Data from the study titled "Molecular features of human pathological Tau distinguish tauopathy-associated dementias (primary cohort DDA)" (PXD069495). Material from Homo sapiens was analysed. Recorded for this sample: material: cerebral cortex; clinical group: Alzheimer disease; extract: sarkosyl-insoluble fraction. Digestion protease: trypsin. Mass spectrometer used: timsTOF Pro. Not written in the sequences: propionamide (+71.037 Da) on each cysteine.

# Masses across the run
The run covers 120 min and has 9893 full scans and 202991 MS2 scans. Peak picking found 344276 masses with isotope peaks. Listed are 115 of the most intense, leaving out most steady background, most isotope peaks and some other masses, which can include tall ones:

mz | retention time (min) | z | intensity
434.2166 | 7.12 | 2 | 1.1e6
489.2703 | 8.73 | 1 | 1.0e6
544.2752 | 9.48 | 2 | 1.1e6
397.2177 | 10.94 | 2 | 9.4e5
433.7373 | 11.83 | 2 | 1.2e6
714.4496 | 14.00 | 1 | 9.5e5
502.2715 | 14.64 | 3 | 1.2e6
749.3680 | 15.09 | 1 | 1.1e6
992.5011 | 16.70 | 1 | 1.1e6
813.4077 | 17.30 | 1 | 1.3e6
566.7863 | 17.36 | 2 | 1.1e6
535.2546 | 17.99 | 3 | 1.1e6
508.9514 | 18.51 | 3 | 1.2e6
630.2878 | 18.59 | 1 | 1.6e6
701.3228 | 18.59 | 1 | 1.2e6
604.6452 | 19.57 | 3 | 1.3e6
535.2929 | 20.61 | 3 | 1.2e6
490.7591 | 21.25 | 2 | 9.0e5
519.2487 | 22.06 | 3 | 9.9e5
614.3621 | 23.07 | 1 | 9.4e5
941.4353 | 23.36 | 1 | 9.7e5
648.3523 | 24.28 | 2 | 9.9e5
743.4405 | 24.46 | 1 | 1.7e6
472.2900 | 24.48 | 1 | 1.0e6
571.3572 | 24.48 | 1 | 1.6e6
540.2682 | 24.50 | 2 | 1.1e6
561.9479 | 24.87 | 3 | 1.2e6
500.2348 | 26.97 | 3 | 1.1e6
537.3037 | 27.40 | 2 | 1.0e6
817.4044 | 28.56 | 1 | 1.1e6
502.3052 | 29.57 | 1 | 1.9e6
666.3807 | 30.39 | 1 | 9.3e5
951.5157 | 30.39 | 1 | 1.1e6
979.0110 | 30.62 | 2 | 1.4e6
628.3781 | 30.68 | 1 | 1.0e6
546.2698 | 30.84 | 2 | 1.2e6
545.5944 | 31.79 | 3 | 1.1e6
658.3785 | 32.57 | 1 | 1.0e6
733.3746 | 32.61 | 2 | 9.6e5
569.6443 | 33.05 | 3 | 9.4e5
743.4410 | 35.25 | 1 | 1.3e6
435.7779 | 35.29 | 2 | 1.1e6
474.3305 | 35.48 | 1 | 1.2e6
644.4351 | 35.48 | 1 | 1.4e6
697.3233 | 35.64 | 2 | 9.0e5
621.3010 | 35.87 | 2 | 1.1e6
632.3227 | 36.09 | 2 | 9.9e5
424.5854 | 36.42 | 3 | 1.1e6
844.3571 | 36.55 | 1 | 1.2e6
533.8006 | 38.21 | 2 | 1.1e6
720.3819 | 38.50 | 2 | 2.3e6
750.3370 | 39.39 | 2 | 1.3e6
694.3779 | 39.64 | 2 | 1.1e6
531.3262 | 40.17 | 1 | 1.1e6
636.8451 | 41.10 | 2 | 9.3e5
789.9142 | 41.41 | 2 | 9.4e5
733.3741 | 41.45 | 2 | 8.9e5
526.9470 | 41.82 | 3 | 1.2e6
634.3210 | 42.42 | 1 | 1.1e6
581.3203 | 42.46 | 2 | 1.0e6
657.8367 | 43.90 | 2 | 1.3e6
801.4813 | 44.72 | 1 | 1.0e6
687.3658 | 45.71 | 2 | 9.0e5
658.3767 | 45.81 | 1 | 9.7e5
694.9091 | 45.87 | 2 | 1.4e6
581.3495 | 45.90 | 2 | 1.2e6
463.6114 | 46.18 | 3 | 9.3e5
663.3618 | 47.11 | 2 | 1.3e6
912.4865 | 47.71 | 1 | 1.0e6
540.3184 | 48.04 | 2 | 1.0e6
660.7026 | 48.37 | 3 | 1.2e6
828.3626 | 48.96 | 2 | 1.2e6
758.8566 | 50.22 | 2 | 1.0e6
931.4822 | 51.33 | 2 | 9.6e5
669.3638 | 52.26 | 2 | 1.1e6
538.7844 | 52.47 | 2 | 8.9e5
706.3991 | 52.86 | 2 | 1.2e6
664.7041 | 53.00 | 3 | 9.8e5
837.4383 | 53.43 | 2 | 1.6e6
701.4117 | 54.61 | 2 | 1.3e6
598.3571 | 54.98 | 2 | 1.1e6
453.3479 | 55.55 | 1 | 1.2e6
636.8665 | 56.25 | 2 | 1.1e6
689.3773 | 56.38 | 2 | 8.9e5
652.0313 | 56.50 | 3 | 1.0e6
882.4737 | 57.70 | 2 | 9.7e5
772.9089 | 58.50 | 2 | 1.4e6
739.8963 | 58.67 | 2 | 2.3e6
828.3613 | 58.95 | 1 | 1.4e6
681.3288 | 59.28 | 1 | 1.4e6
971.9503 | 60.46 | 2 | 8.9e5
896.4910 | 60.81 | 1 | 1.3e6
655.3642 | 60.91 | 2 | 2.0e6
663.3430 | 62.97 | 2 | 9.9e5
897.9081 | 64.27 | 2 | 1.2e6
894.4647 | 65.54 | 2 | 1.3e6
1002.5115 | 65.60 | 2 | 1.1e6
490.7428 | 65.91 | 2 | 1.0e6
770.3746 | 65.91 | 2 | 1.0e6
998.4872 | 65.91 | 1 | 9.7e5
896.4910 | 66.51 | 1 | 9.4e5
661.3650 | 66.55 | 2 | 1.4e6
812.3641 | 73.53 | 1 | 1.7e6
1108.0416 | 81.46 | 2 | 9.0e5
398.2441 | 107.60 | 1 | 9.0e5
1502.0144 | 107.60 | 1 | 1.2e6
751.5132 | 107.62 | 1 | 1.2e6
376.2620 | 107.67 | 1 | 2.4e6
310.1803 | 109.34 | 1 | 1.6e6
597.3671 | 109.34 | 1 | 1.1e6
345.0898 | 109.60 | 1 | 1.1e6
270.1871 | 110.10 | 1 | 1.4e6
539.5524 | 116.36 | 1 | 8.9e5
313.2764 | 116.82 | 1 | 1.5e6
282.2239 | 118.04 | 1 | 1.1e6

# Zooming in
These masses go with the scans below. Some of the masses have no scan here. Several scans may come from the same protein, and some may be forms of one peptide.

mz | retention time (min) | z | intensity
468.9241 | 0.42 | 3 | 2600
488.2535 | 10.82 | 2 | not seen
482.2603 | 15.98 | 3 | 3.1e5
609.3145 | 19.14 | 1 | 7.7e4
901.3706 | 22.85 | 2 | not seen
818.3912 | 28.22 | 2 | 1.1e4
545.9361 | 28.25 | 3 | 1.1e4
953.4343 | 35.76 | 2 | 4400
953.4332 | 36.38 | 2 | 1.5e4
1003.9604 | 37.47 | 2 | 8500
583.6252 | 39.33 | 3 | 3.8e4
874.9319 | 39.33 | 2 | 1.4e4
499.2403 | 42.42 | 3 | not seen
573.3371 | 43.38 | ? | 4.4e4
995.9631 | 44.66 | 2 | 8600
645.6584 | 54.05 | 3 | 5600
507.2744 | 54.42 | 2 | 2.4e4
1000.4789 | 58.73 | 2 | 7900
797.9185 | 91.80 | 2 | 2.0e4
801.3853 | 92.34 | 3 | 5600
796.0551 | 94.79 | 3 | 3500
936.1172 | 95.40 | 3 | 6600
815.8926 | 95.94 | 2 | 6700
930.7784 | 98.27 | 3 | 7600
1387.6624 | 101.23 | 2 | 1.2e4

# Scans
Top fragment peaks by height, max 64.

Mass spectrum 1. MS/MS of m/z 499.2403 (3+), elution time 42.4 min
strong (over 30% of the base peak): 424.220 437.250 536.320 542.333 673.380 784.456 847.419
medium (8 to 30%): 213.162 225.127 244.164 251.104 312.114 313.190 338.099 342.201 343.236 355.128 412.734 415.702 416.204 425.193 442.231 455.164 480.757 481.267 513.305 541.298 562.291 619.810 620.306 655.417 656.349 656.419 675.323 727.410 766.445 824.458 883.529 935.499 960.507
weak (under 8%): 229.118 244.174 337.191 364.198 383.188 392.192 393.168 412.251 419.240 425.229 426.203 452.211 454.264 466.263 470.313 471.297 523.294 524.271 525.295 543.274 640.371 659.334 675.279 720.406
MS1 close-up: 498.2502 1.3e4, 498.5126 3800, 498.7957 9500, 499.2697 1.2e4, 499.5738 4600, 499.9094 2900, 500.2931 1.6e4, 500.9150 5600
Peptide call: EQDYLCHVYVR
Match probability: 0.99
Protein: Synaptobrevin homolog YKT6 (YKT6, O15498)
Assigned peaks: 437.250 = y3 | 536.320 = y4 | 673.380 = y5 | 337.191 = y5++ | 847.419 = y6 | 424.220 = y6++ | 960.507 = y7 | 480.757 = y7++ | 562.291 = y8++ | 619.810 = y9++ | 419.240 = y3-H2O | 656.349 = y5-NH3 | 415.702 = y6-NH3++ | 675.323 = y10-NH3++ | 355.128 = b3-H2O | 312.114 = internal CH | 425.193 = internal LCH | 416.204 = y6-NH3++ M+1 | 620.306 = y9++ M+1
Probably co-isolated: LVEIAQVPK (2+, m/z 498.81): 213.162 = b2 | 244.164 = y2 | 342.201 = b3 | 343.236 = y3 | 542.333 = y5 | 655.417 = y6 | 784.456 = y7 | 883.529 = y8

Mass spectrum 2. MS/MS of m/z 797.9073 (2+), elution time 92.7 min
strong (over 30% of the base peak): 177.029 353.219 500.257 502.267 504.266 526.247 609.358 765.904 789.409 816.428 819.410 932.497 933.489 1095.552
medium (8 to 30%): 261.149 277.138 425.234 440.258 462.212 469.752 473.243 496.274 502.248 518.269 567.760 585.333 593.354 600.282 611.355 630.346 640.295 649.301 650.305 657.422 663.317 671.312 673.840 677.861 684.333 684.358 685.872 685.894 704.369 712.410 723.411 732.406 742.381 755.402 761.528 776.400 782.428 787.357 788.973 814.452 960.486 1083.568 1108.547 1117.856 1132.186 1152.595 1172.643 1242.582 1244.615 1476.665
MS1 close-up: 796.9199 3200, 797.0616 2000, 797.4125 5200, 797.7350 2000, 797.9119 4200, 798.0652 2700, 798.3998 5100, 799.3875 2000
Peptide call: NLFGSGSLRASESNR
Match probability: 0.90
Protein: Kinesin-like protein KIF1A (KIF1A, Q12756)
Assigned peaks: 819.410 = y7 | 684.333 = y13++ | 663.317 = b7 | 776.400 = b8 | 932.497 = b9 | 502.267 = b10++

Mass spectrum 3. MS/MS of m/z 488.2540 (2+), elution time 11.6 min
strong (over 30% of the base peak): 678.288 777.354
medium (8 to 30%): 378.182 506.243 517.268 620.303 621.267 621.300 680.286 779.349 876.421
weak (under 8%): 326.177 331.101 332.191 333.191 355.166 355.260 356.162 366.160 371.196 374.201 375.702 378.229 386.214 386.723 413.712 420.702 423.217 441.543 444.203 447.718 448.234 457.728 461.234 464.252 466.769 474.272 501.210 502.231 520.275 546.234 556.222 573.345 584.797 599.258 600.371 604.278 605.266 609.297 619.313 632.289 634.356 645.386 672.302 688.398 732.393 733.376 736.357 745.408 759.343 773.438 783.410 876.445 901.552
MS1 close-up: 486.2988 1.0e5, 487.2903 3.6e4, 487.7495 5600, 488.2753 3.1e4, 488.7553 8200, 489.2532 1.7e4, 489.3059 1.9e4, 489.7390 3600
Peptide call: VVVGDGACGK
Match probability: 0.99
Protein: Rho-related GTP-binding protein RhoB (RHOB, P62745)
Assigned peaks: 378.182 = y3 | 506.243 = y5 | 621.267 = y6 | 678.288 = y7 | 777.354 = y8 | 876.421 = y9 | 759.343 = y8-H2O

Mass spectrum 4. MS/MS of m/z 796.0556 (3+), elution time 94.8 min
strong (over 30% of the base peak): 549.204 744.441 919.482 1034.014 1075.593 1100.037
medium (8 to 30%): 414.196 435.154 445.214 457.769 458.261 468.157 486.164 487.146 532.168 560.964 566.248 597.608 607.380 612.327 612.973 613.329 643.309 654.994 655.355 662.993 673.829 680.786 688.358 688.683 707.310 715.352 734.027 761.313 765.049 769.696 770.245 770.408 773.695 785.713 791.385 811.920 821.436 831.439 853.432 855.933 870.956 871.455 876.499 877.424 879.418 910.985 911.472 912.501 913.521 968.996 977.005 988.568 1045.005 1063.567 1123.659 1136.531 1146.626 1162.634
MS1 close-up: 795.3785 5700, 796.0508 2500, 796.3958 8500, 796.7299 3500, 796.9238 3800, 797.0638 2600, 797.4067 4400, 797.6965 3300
Peptide call: STMDNPTTTQYASLMHSFILK
Match probability: 0.99
Protein: Dynein light chain roadblock-type 1 (DYNLRB1, Q9NP97)
Assigned peaks: 607.380 = y5 | 744.441 = y6 | 988.568 = y8 | 1075.593 = y9 | 1146.626 = y10 | 655.355 = y11++ | 870.956 = y15++ | 919.482 = y16++ | 1034.014 = y18++ | 435.154 = b4 | 549.204 = b5 | 811.920 = y14-NH3++ | 532.168 = b5-NH3 | 414.196 = internal NPTT

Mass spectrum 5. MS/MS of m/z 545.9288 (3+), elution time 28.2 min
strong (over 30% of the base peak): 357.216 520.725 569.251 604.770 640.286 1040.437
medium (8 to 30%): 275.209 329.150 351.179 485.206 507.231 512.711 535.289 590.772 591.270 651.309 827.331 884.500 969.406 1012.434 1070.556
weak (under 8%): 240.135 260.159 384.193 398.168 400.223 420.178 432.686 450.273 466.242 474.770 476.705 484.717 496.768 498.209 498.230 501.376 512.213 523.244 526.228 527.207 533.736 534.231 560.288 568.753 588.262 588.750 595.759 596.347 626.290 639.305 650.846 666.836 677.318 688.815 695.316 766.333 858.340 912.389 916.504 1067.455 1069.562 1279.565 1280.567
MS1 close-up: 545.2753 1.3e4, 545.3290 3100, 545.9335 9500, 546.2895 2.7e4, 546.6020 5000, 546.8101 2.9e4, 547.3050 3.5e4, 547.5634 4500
Peptide call: NVHYHCSGAPAAPLQ
Match probability: 0.99
Protein: Calcium/calmodulin-dependent protein kinase type II subunit gamma (CAMK2G, Q13555)
Assigned peaks: 260.159 = y2 | 357.216 = y3 | 596.347 = y6 | 351.179 = b3 | 651.309 = b5 | 912.389 = b7 | 969.406 = b8 | 485.206 = b8++ | 1040.437 = b9 | 520.725 = b9++ | 569.251 = b10++ | 604.770 = b11++ | 1279.565 = b12 | 640.286 = b12++ | 688.815 = b13++ | 512.213 = b9-NH3++ | 595.759 = b11-H2O++ | 240.135 = internal APA | 450.273 = internal PAAPL | 1280.567 = b12 M+1

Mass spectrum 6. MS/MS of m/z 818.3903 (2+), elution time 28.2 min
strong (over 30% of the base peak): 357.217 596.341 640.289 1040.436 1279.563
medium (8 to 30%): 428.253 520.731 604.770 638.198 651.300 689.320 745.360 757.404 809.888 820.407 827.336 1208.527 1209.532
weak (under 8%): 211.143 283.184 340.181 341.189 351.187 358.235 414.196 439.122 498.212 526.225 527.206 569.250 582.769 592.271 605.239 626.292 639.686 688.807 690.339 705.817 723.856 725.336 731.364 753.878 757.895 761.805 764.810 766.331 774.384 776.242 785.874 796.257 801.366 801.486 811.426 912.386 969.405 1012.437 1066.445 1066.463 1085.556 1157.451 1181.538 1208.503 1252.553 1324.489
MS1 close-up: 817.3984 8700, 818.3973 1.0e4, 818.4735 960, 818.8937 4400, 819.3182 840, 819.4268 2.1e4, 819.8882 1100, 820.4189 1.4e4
Same neutral mass as scan 5, at another charge and at about the same time. Recurring here: scan 5's b9++, b10++, b11++, b12, b12++, b13++, y3 and y6.
Peptide call: NVHYHCSGAPAAPLQ
Match probability: 0.99
Protein: Calcium/calmodulin-dependent protein kinase type II subunit gamma (CAMK2G, Q13555)
Assigned peaks: 357.217 = y3 | 428.253 = y4 | 596.341 = y6 | 811.426 = y9 | 651.300 = b5 | 912.386 = b7 | 969.405 = b8 | 1040.436 = b9 | 520.731 = b9++ | 569.250 = b10++ | 1208.527 = b11 | 604.770 = b11++ | 1279.563 = b12 | 640.289 = b12++ | 688.807 = b13++ | 745.360 = b14++ | 340.181 = y3-NH3 | 809.888 = p-NH3++ | 211.143 = internal PL | 1209.532 = b11 M+1

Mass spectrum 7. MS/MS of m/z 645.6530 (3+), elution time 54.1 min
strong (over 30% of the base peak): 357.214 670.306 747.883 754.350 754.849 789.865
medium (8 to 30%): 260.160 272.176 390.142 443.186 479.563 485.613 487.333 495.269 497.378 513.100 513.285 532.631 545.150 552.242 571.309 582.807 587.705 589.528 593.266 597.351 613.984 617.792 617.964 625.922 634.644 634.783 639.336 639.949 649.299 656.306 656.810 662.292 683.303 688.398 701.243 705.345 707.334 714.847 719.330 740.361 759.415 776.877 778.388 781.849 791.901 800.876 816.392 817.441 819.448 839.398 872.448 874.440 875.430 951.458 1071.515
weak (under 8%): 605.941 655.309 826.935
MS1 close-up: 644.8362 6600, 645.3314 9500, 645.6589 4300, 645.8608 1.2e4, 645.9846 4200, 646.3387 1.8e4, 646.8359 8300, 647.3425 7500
Against scan 6, this peptide measures about 299.17 Da heavier. Shared peaks include scan 6's y3. Moved by the same mass, divided by the ion's charge: that scan's b9++ to 670.306 (b11++ here), b11++ to 754.350 (b13++ here), b12++ to 789.865 (b14++ here).
Peptide call: WLNVHYHCSGAPAAPLQ
Match probability: 0.90
Protein: Calcium/calmodulin-dependent protein kinase type II subunit gamma (CAMK2G, Q13555)
Assigned peaks: 260.160 = y2 | 357.214 = y3 | 513.285 = b4 | 634.783 = b10++ | 670.306 = b11++ | 754.350 = b13++ | 789.865 = b14++ | 495.269 = b4-H2O | 272.176 = a2 | 390.142 = internal CSGA

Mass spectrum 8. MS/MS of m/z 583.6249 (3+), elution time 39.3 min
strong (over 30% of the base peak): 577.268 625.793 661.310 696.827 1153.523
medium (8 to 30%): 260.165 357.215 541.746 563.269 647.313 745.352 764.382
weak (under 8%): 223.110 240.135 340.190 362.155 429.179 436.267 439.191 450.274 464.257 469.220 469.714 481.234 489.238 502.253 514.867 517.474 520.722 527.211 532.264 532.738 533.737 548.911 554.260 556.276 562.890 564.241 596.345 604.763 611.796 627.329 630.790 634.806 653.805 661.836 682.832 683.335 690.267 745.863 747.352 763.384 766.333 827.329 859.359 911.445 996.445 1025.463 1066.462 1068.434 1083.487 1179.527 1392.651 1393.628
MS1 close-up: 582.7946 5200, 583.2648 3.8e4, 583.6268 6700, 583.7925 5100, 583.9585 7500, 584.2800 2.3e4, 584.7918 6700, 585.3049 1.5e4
Against scan 6, this peptide measures about 113.09 Da heavier. The peaks in common include that scan's y3 and y6. Moved by the same mass, divided by the ion's charge: that scan's b5 to 764.382 (b6 here), b7 to 1025.463 (b8 here), b9 to 1153.523 (b10 here), b9++ to 577.268 (b10++ here), b10++ to 625.793 (b11++ here).
Peptide call: LNVHYHCSGAPAAPLQ
Match probability: 0.99
Protein: Calcium/calmodulin-dependent protein kinase type II subunit gamma (CAMK2G, Q13555)
Assigned peaks: 260.165 = y2 | 357.215 = y3 | 596.345 = y6 | 464.257 = b4 | 627.329 = b5 | 764.382 = b6 | 469.714 = b7++ | 1025.463 = b8 | 541.746 = b9++ | 1153.523 = b10 | 577.268 = b10++ | 625.793 = b11++ | 661.310 = b12++ | 1392.651 = b13 | 696.827 = b13++ | 745.352 = b14++ | 340.190 = y3-NH3 | 747.352 = b6-NH3 | 532.738 = b9-H2O++ | 436.267 = a4 | 240.135 = internal APA | 450.274 = internal PAAPL

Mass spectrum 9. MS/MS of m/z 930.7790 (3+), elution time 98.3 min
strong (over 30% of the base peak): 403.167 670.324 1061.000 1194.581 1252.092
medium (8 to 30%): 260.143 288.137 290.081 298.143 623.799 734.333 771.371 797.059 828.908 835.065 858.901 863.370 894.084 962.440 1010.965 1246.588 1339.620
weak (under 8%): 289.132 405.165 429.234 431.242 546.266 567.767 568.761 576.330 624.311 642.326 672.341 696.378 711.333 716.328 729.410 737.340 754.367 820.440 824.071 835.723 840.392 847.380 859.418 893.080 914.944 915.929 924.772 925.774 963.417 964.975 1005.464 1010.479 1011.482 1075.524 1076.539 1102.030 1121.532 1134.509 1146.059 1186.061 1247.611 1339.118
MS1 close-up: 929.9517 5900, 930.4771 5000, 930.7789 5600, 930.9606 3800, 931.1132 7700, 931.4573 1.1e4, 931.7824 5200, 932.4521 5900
Peptide call: ICDPGLTSFEPEALGNLVEGMDFHK
Match probability: 0.99
Protein: Calcium/calmodulin-dependent protein kinase type II subunit gamma (CAMK2G, Q13555)
Assigned peaks: 431.242 = y3 | 546.266 = y4 | 734.333 = y6 | 863.370 = y7 | 962.440 = y8 | 1075.524 = y9 | 1246.588 = y11 | 623.799 = y11++ | 828.908 = y15++ | 1010.479 = y18++ | 1061.000 = y19++ | 1146.059 = y21++ | 1194.581 = y22++ | 1252.092 = y23++ | 835.065 = y23+++ | 1339.118 = y24++ | 893.080 = y24+++ | 288.137 = b2 | 403.167 = b3 | 670.324 = b6 | 771.371 = b7 | 1005.464 = b9 | 1134.509 = b10 | 1186.061 = y22-NH3++ | 840.392 = b8-H2O | 260.143 = a2 | 642.326 = a6 | 924.772 = p-H2O+++ | 290.081 = internal CD | 1339.620 = y24++ M+1

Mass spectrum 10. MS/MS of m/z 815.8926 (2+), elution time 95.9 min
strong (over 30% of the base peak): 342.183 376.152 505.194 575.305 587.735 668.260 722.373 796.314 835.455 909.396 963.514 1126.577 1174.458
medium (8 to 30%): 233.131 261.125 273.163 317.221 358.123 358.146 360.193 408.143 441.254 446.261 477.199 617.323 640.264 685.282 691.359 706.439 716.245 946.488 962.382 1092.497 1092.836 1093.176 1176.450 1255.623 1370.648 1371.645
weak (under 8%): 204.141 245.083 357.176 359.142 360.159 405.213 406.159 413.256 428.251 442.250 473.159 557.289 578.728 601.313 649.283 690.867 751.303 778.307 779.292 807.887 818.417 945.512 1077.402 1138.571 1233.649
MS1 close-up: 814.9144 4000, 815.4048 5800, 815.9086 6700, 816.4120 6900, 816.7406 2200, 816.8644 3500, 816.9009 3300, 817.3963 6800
Peptide call: [Delta:H(2)C(2)]-FTDDYQLFEELGK
Match probability: 0.90
Protein: Calcium/calmodulin-dependent protein kinase type II subunit gamma (CAMK2G, Q13555)
Assigned peaks: 317.221 = y3 | 446.261 = y4 | 575.305 = y5 | 722.373 = y6 | 835.455 = y7 | 963.514 = y8 | 1126.577 = y9 | 505.194 = b4 | 668.260 = b5 | 796.314 = b6 | 909.396 = b7 | 428.251 = y4-H2O | 557.289 = y5-H2O | 945.512 = y8-H2O | 946.488 = y8-NH3 | 778.307 = b6-H2O | 779.292 = b6-NH3 | 477.199 = a4 | 640.264 = a5 | 405.213 = internal YQL | 406.159 = internal FEE

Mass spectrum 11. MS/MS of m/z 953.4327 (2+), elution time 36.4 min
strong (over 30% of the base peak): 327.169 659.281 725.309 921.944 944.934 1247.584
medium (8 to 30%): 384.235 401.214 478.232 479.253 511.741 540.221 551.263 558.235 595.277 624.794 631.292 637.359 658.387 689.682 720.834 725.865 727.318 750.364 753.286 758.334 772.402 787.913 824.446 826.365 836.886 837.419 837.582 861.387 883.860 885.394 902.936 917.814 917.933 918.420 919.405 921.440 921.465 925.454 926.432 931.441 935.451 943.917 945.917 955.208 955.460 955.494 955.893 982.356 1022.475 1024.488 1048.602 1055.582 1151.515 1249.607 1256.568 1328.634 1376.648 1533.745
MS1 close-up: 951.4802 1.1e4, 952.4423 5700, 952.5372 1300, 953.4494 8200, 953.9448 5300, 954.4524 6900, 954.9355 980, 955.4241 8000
Peptide call: APSAGM[Oxidation]QPQPSLCSSAMR
Match probability: 0.65
Protein: Calcium/calmodulin-dependent protein kinase type II subunit gamma (CAMK2G, Q13555), if the peptide is right
Assigned peaks: 551.263 = y5 | 725.309 = y6 | 1022.475 = y9 | 511.741 = y9++ | 1247.584 = y11 | 917.933 = y17++ | 327.169 = b4 | 659.281 = b7 | 631.292 = a7 | 921.440 = p-CH4SO++ | 944.934 = p-NH3++ | 921.944 = p-CH4SO++ M+1

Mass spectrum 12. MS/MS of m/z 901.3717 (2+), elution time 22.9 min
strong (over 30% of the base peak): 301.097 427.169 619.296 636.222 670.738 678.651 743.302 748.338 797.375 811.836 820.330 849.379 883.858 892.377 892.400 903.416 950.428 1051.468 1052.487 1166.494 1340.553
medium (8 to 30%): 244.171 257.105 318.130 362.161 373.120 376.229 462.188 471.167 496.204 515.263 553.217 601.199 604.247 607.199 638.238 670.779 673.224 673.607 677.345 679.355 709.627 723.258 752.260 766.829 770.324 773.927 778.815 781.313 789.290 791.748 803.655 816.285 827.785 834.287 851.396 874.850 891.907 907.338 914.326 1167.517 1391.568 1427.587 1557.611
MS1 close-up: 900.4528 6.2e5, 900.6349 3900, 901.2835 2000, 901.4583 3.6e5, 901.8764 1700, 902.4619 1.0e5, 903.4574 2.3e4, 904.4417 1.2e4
Peptide call: GSTESCN[Deamidated]TTTEDEDLK
Match probability: 0.99
Protein: Calcium/calmodulin-dependent protein kinase type II subunit gamma (CAMK2G, Q13555)
Assigned peaks: 619.296 = y5 | 748.338 = y6 | 849.379 = y7 | 950.428 = y8 | 1051.468 = y9 | 1166.494 = y10 | 1340.553 = y11 | 670.779 = y11++ | 1427.587 = y12 | 778.815 = y13++ | 462.188 = b5 | 636.222 = b6 | 820.330 = y14-H2O++ | 834.287 = b8-H2O | 892.377 = p-H2O++ | 318.130 = internal STE

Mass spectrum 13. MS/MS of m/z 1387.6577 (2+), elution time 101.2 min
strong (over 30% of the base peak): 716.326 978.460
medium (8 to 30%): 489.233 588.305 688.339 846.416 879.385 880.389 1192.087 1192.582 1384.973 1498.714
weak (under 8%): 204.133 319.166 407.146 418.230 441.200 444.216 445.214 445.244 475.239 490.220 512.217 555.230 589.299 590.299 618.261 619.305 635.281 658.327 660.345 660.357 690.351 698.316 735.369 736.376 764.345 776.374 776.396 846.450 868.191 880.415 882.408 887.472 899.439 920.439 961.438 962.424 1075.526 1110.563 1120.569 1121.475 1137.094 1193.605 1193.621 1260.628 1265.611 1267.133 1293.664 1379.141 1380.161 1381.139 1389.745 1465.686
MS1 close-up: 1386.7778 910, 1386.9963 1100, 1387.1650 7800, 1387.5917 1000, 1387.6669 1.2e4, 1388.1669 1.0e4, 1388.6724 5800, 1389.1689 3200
Peptide call: DEFPEVYVPTVFENYVADIEVDGK
Match probability: 0.90
Protein: Rho-related GTP-binding protein RhoB (RHOB, P62745)
Assigned peaks: 204.133 = y2 | 319.166 = y3 | 418.230 = y4 | 660.357 = y6 | 846.416 = y8 | 1498.714 = y13 | 1192.087 = y21++ | 1265.611 = y22++ | 880.389 = b7 | 961.438 = b8-H2O | 1379.141 = p-NH3++ | 1192.582 = y21++ M+1

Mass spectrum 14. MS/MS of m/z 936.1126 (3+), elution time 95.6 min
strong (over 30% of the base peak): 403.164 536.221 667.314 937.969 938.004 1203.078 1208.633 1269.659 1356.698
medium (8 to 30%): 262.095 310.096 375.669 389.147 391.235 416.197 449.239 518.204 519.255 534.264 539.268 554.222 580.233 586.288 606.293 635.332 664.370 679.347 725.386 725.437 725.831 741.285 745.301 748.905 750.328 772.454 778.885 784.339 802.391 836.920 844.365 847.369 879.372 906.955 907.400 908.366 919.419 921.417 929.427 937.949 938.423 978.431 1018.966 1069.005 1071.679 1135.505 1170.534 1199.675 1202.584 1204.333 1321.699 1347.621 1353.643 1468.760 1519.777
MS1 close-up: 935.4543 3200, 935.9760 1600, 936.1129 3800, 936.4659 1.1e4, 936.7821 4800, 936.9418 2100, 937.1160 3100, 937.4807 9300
Against scan 9, the neutral mass is about 16.00 Da heavier. The peaks in common include that scan's b3. Shifted by that mass, divided by the ion's charge: that scan's y6 to 750.328, y7 to 879.372, y8 to 978.431, y15++ to 836.920, y19++ to 1069.005.
Peptide call: ICDPGLTSFEPEALGNLVEGM[Oxidation]DFHK
Match probability: 0.90
Protein: Calcium/calmodulin-dependent protein kinase type II subunit gamma (CAMK2G, Q13555)
Assigned peaks: 750.328 = y6 | 375.669 = y6++ | 879.372 = y7 | 978.431 = y8 | 836.920 = y15++ | 1069.005 = y19++ | 1202.584 = y22++ | 403.164 = b3 | 679.347 = y12-H2O++

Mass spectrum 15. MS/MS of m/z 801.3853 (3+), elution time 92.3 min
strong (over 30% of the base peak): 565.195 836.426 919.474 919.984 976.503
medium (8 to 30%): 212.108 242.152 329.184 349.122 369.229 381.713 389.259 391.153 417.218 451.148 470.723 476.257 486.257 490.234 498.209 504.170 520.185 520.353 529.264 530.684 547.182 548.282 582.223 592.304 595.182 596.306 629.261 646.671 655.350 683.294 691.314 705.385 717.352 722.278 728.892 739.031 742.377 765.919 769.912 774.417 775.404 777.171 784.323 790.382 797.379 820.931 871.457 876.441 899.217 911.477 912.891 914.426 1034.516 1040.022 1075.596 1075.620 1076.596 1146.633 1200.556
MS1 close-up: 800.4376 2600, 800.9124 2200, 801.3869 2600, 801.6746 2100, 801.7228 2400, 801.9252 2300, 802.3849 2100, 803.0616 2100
Relative to scan 4, the neutral mass is about 15.99 Da heavier. The peaks in common include scan 4's y9, y10, y11++ and y16++. Shifted by that mass: scan 4's b4 to 451.148, b5 to 565.195.
Peptide call: STM[Oxidation]DNPTTTQYASLMHSFILK
Match probability: 0.90
Protein: Dynein light chain roadblock-type 1 (DYNLRB1, Q9NP97)
Assigned peaks: 520.353 = y4 | 1075.596 = y9 | 1146.633 = y10 | 655.350 = y11++ | 769.912 = y13++ | 919.474 = y16++ | 976.503 = y17++ | 451.148 = b4 | 565.195 = b5 | 547.182 = b5-H2O | 919.984 = y16++ M+1

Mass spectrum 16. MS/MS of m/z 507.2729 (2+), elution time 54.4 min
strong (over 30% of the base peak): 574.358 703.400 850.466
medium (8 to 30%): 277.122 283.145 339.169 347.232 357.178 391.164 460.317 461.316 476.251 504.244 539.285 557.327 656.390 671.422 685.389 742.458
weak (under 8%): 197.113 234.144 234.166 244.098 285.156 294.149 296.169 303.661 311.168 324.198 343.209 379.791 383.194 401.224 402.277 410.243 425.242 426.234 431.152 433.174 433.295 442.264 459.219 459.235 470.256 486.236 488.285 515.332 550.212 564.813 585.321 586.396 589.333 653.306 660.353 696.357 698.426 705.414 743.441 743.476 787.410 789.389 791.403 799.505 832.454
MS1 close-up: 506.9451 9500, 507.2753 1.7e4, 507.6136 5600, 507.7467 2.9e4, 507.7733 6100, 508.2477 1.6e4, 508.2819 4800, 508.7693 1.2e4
Peptide call: YFENLLSK
Match probability: 0.99
Protein: Calcium/calmodulin-dependent protein kinase type II subunit gamma (CAMK2G, Q13555)
Assigned peaks: 234.144 = y2 | 347.232 = y3 | 460.317 = y4 | 574.358 = y5 | 703.400 = y6 | 850.466 = y7 | 557.327 = y5-NH3 | 685.389 = y6-H2O | 832.454 = y7-H2O | 283.145 = a2 | 339.169 = internal ENL-H2O | 357.178 = internal ENL | 391.164 = internal FEN | 504.244 = internal FENL

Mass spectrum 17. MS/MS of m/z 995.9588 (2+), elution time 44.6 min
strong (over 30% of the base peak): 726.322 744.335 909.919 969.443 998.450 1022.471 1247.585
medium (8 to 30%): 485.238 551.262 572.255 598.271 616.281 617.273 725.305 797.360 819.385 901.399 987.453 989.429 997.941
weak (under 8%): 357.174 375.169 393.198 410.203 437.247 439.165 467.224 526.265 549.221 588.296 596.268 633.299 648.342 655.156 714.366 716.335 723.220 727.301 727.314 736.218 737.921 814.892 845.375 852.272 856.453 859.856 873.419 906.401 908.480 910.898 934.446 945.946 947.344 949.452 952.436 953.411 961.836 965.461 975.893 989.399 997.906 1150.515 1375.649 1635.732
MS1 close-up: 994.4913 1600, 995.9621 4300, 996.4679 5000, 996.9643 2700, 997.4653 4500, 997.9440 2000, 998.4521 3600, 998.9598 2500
Peptide call: TAPSAGMQPQPSLCSSAMR
Match probability: 0.99
Protein: Calcium/calmodulin-dependent protein kinase type II subunit gamma (CAMK2G, Q13555)
Assigned peaks: 551.262 = y5 | 725.305 = y6 | 1022.471 = y9 | 1150.515 = y10 | 1247.585 = y11 | 1375.649 = y12 | 909.919 = y17++ | 357.174 = b4 | 485.238 = b6 | 616.281 = b7 | 744.335 = b8 | 969.443 = b10 | 901.399 = y17-NH3++ | 410.203 = b5-H2O | 467.224 = b6-H2O | 598.271 = b7-H2O | 726.322 = b8-H2O | 727.314 = b8-NH3 | 952.436 = b10-NH3 | 716.335 = a8 | 987.453 = p-NH3++ | 375.169 = internal SLC

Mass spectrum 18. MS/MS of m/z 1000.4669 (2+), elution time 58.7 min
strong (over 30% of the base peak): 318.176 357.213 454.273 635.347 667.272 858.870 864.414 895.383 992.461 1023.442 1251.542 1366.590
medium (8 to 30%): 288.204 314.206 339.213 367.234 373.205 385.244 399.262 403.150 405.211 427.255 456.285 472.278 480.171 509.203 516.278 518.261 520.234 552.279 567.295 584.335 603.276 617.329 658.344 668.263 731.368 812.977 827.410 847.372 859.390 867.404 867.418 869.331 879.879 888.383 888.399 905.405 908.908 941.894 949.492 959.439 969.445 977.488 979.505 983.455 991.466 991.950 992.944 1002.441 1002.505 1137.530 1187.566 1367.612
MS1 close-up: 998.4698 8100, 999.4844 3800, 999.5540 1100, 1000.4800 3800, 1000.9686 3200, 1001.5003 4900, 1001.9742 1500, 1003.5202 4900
Peptide call: LAVTSYNDIQDLM[Oxidation]DSGNK
Match probability: 0.99
Protein: Kinesin-like protein KIF1A (KIF1A, Q12756)
Assigned peaks: 318.176 = y3 | 405.211 = y4 | 520.234 = y5 | 667.272 = y6 | 895.383 = y8 | 1023.442 = y9 | 1251.542 = y11 | 858.870 = y15++ | 385.244 = b4 | 472.278 = b5 | 635.347 = b6 | 864.414 = b8 | 977.488 = b9 | 603.276 = y6-CH4SO | 959.439 = y9-CH4SO | 367.234 = b4-H2O | 454.273 = b5-H2O | 617.329 = b6-H2O | 731.368 = b7-H2O | 847.372 = b8-NH3 | 991.466 = p-H2O++ | 991.950 = p-NH3++ | 480.171 = internal SYND

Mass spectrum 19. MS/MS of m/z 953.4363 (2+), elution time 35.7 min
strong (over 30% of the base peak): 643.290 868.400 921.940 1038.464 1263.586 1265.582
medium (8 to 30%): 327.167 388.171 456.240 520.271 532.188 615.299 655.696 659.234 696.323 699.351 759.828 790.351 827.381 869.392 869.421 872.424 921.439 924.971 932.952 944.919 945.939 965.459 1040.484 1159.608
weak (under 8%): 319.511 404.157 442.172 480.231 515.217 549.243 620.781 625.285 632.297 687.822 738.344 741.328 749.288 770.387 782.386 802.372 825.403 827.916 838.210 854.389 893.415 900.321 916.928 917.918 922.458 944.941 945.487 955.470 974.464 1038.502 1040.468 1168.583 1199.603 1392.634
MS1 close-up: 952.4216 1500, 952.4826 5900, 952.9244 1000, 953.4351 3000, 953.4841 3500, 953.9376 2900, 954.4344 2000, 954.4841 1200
Peptide call: APSAGMQPQPSLCSSAM[Oxidation]R
Match probability: 0.99
Protein: Calcium/calmodulin-dependent protein kinase type II subunit gamma (CAMK2G, Q13555)
Assigned peaks: 854.389 = y7 | 1263.586 = y11 | 632.297 = y11++ | 696.323 = y12++ | 790.351 = y14++ | 869.392 = y16++ | 917.918 = y17++ | 327.167 = b4 | 643.290 = b7 | 868.400 = b9 | 965.459 = b10 | 549.243 = y5-H2O | 921.439 = p-CH4SO++ | 944.919 = p-NH3++ | 921.940 = p-CH4SO++ M+1

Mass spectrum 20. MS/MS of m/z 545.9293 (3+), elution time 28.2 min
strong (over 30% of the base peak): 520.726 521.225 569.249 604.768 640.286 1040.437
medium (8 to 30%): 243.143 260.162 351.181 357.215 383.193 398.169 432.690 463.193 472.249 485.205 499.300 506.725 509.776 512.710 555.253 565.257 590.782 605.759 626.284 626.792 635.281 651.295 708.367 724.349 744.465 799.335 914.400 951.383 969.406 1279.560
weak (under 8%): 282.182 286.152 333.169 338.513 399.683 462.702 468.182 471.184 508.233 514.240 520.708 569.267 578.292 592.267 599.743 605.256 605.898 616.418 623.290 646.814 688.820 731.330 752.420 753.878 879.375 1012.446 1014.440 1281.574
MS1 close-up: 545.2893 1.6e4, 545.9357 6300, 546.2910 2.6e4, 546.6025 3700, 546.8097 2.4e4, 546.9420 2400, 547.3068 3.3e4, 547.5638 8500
Same neutral mass as scan 6, in a different charge state and at about the same time. Shared peaks include that scan's b9, b9++, b10++, b11++, b12, b12++, b13++ and y3.
Peptide call: NVHYHCSGAPAAPLQ
Match probability: 0.99
Protein: Calcium/calmodulin-dependent protein kinase type II subunit gamma (CAMK2G, Q13555)
Assigned peaks: 260.162 = y2 | 357.215 = y3 | 351.181 = b3 | 514.240 = b4 | 651.295 = b5 | 969.406 = b8 | 485.205 = b8++ | 1040.437 = b9 | 520.726 = b9++ | 569.249 = b10++ | 604.768 = b11++ | 1279.560 = b12 | 640.286 = b12++ | 688.820 = b13++ | 333.169 = b3-H2O | 951.383 = b8-H2O | 1012.446 = a9 | 282.182 = internal APL | 521.225 = b9++ M+1

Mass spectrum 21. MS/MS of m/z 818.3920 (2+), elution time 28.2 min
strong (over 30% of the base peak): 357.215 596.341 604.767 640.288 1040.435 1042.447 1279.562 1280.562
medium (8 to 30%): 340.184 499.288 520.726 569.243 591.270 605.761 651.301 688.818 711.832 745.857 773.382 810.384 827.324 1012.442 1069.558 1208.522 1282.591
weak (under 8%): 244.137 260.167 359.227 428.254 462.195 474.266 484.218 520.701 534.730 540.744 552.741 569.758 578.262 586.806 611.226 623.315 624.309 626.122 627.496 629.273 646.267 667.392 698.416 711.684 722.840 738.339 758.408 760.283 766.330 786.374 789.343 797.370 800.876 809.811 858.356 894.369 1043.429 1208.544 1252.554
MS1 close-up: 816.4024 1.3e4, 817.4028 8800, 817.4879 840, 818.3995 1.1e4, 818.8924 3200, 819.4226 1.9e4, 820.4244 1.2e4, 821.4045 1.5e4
The same neutral mass as scan 20, in a different charge state and at about the same time. Recurring here: that scan's b9, b9++, b10++, b11++, b12, b12++, b13++ and y3.
Peptide call: NVHYHCSGAPAAPLQ
Match probability: 0.99
Protein: Calcium/calmodulin-dependent protein kinase type II subunit gamma (CAMK2G, Q13555)
Assigned peaks: 357.215 = y3 | 428.254 = y4 | 499.288 = y5 | 596.341 = y6 | 711.832 = y13++ | 651.301 = b5 | 1040.435 = b9 | 520.726 = b9++ | 569.243 = b10++ | 1208.522 = b11 | 604.767 = b11++ | 1279.562 = b12 | 640.288 = b12++ | 688.818 = b13++ | 340.184 = y3-NH3 | 894.369 = b7-H2O | 1012.442 = a9 | 1280.562 = b12 M+1

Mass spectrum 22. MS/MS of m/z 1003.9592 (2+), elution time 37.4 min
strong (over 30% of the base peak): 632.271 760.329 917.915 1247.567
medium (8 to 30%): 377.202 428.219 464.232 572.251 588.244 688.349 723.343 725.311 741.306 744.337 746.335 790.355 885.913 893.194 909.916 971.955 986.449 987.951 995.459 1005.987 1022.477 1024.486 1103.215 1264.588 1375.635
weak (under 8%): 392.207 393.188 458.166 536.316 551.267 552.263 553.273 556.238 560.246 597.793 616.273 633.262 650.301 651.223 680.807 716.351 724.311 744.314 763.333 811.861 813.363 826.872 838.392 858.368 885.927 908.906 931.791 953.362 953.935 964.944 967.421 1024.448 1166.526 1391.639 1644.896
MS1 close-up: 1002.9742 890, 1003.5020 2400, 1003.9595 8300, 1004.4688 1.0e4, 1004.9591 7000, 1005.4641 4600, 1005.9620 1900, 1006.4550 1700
Relative to scan 17, the neutral mass is about 16.00 Da heavier. Shared peaks include that scan's y5, y6, y9, y11 and y12. Shifted by that mass, divided by the ion's charge: scan 17's b7 to 632.271, b8 to 760.329, y17++ to 917.915.
Peptide call: TAPSAGM[Oxidation]QPQPSLCSSAMR
Match probability: 0.99
Protein: Calcium/calmodulin-dependent protein kinase type II subunit gamma (CAMK2G, Q13555)
Assigned peaks: 377.202 = y3 | 464.232 = y4 | 551.267 = y5 | 725.311 = y6 | 838.392 = y7 | 1022.477 = y9 | 1247.567 = y11 | 1375.635 = y12 | 790.355 = y14++ | 917.915 = y17++ | 428.219 = b5 | 632.271 = b7 | 760.329 = b8 | 885.913 = y17-CH4SO++ | 908.906 = y17-H2O++ | 967.421 = b10-H2O | 1264.588 = b13-H2O | 971.955 = p-CH4SO++ | 995.459 = p-NH3++ | 588.244 = internal PSAGM[Oxidation]Q

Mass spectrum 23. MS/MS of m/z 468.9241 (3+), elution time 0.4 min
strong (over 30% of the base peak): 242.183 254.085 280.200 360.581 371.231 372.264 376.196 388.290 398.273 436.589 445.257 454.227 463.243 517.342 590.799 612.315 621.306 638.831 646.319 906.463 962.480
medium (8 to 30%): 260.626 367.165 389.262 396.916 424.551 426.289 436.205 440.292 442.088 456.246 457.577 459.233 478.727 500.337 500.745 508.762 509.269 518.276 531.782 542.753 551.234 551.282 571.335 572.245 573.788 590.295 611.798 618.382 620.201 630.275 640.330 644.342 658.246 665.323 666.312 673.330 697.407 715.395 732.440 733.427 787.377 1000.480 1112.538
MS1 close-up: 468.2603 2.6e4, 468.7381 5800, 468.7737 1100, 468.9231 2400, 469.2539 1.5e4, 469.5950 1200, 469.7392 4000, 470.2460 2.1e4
Peptide call: KLEQCNTELKK
Match probability: 0.99
Protein: Structural maintenance of chromosomes protein 3 (SMC3, Q9UQE7)
Assigned peaks: 388.290 = y3 | 517.342 = y4 | 618.382 = y5 | 906.463 = y7 | 638.831 = y10++ | 242.183 = b2 | 371.231 = b3 | 673.330 = b5 | 787.377 = b6 | 715.395 = y6-NH3 | 508.762 = y8-H2O++ | 573.788 = y9-NH3++ | 436.205 = b7-NH3++ | 1112.538 = b9-H2O | 621.306 = b10-NH3++ | 463.243 = p-NH3+++

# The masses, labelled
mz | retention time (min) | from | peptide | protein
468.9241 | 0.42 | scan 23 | KLEQCNTELKK | SMC3
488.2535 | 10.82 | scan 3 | VVVGDGACGK | RHOB
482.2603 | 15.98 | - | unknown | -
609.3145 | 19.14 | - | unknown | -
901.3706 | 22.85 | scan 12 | GSTESCN[Deamidated]TTTEDEDLK | CAMK2G
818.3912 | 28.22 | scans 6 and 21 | NVHYHCSGAPAAPLQ | CAMK2G
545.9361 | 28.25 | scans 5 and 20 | NVHYHCSGAPAAPLQ | CAMK2G
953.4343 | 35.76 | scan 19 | APSAGMQPQPSLCSSAM[Oxidation]R | CAMK2G
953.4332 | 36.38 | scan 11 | APSAGM[Oxidation]QPQPSLCSSAMR (uncertain) | CAMK2G, if the peptide is right
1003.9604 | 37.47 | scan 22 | TAPSAGM[Oxidation]QPQPSLCSSAMR | CAMK2G
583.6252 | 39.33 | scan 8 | LNVHYHCSGAPAAPLQ | CAMK2G
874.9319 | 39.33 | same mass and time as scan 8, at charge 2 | LNVHYHCSGAPAAPLQ | CAMK2G
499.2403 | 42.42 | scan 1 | EQDYLCHVYVR | YKT6
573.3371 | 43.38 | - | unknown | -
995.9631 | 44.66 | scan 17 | TAPSAGMQPQPSLCSSAMR | CAMK2G
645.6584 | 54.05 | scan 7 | WLNVHYHCSGAPAAPLQ | CAMK2G
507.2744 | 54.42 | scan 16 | YFENLLSK | CAMK2G
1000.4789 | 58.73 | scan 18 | LAVTSYNDIQDLM[Oxidation]DSGNK | KIF1A
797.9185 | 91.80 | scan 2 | NLFGSGSLRASESNR | KIF1A
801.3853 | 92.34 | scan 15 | STM[Oxidation]DNPTTTQYASLMHSFILK | DYNLRB1
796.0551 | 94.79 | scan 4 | STMDNPTTTQYASLMHSFILK | DYNLRB1
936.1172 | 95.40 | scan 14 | ICDPGLTSFEPEALGNLVEGM[Oxidation]DFHK | CAMK2G
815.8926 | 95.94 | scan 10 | [Delta:H(2)C(2)]-FTDDYQLFEELGK | CAMK2G
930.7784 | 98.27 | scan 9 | ICDPGLTSFEPEALGNLVEGMDFHK | CAMK2G
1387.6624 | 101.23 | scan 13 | DEFPEVYVPTVFENYVADIEVDGK | RHOB

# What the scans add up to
- Scans 2 and 18: 2 peptides of Kinesin-like protein KIF1A (KIF1A, Q12756). These scans cover residues 184-201 and 1306-1320 of its 1690 residues.
- Scans 3 and 13: 2 peptides of Rho-related GTP-binding protein RhoB (RHOB, P62745). These scans cover residues 9-18 and 28-51 of its 196 residues.
- Scans 5, 6, 7, 8, 9, 10, 12, 14, 16, 17, 19, 20, 21 and 22: 9 peptides of Calcium/calmodulin-dependent protein kinase type II subunit gamma (CAMK2G, Q13555). These scans cover residues 10-22, 380-395, 408-426, 452-476, 478-485 and 542-558 of its 558 residues. Scan 11 may belong here too.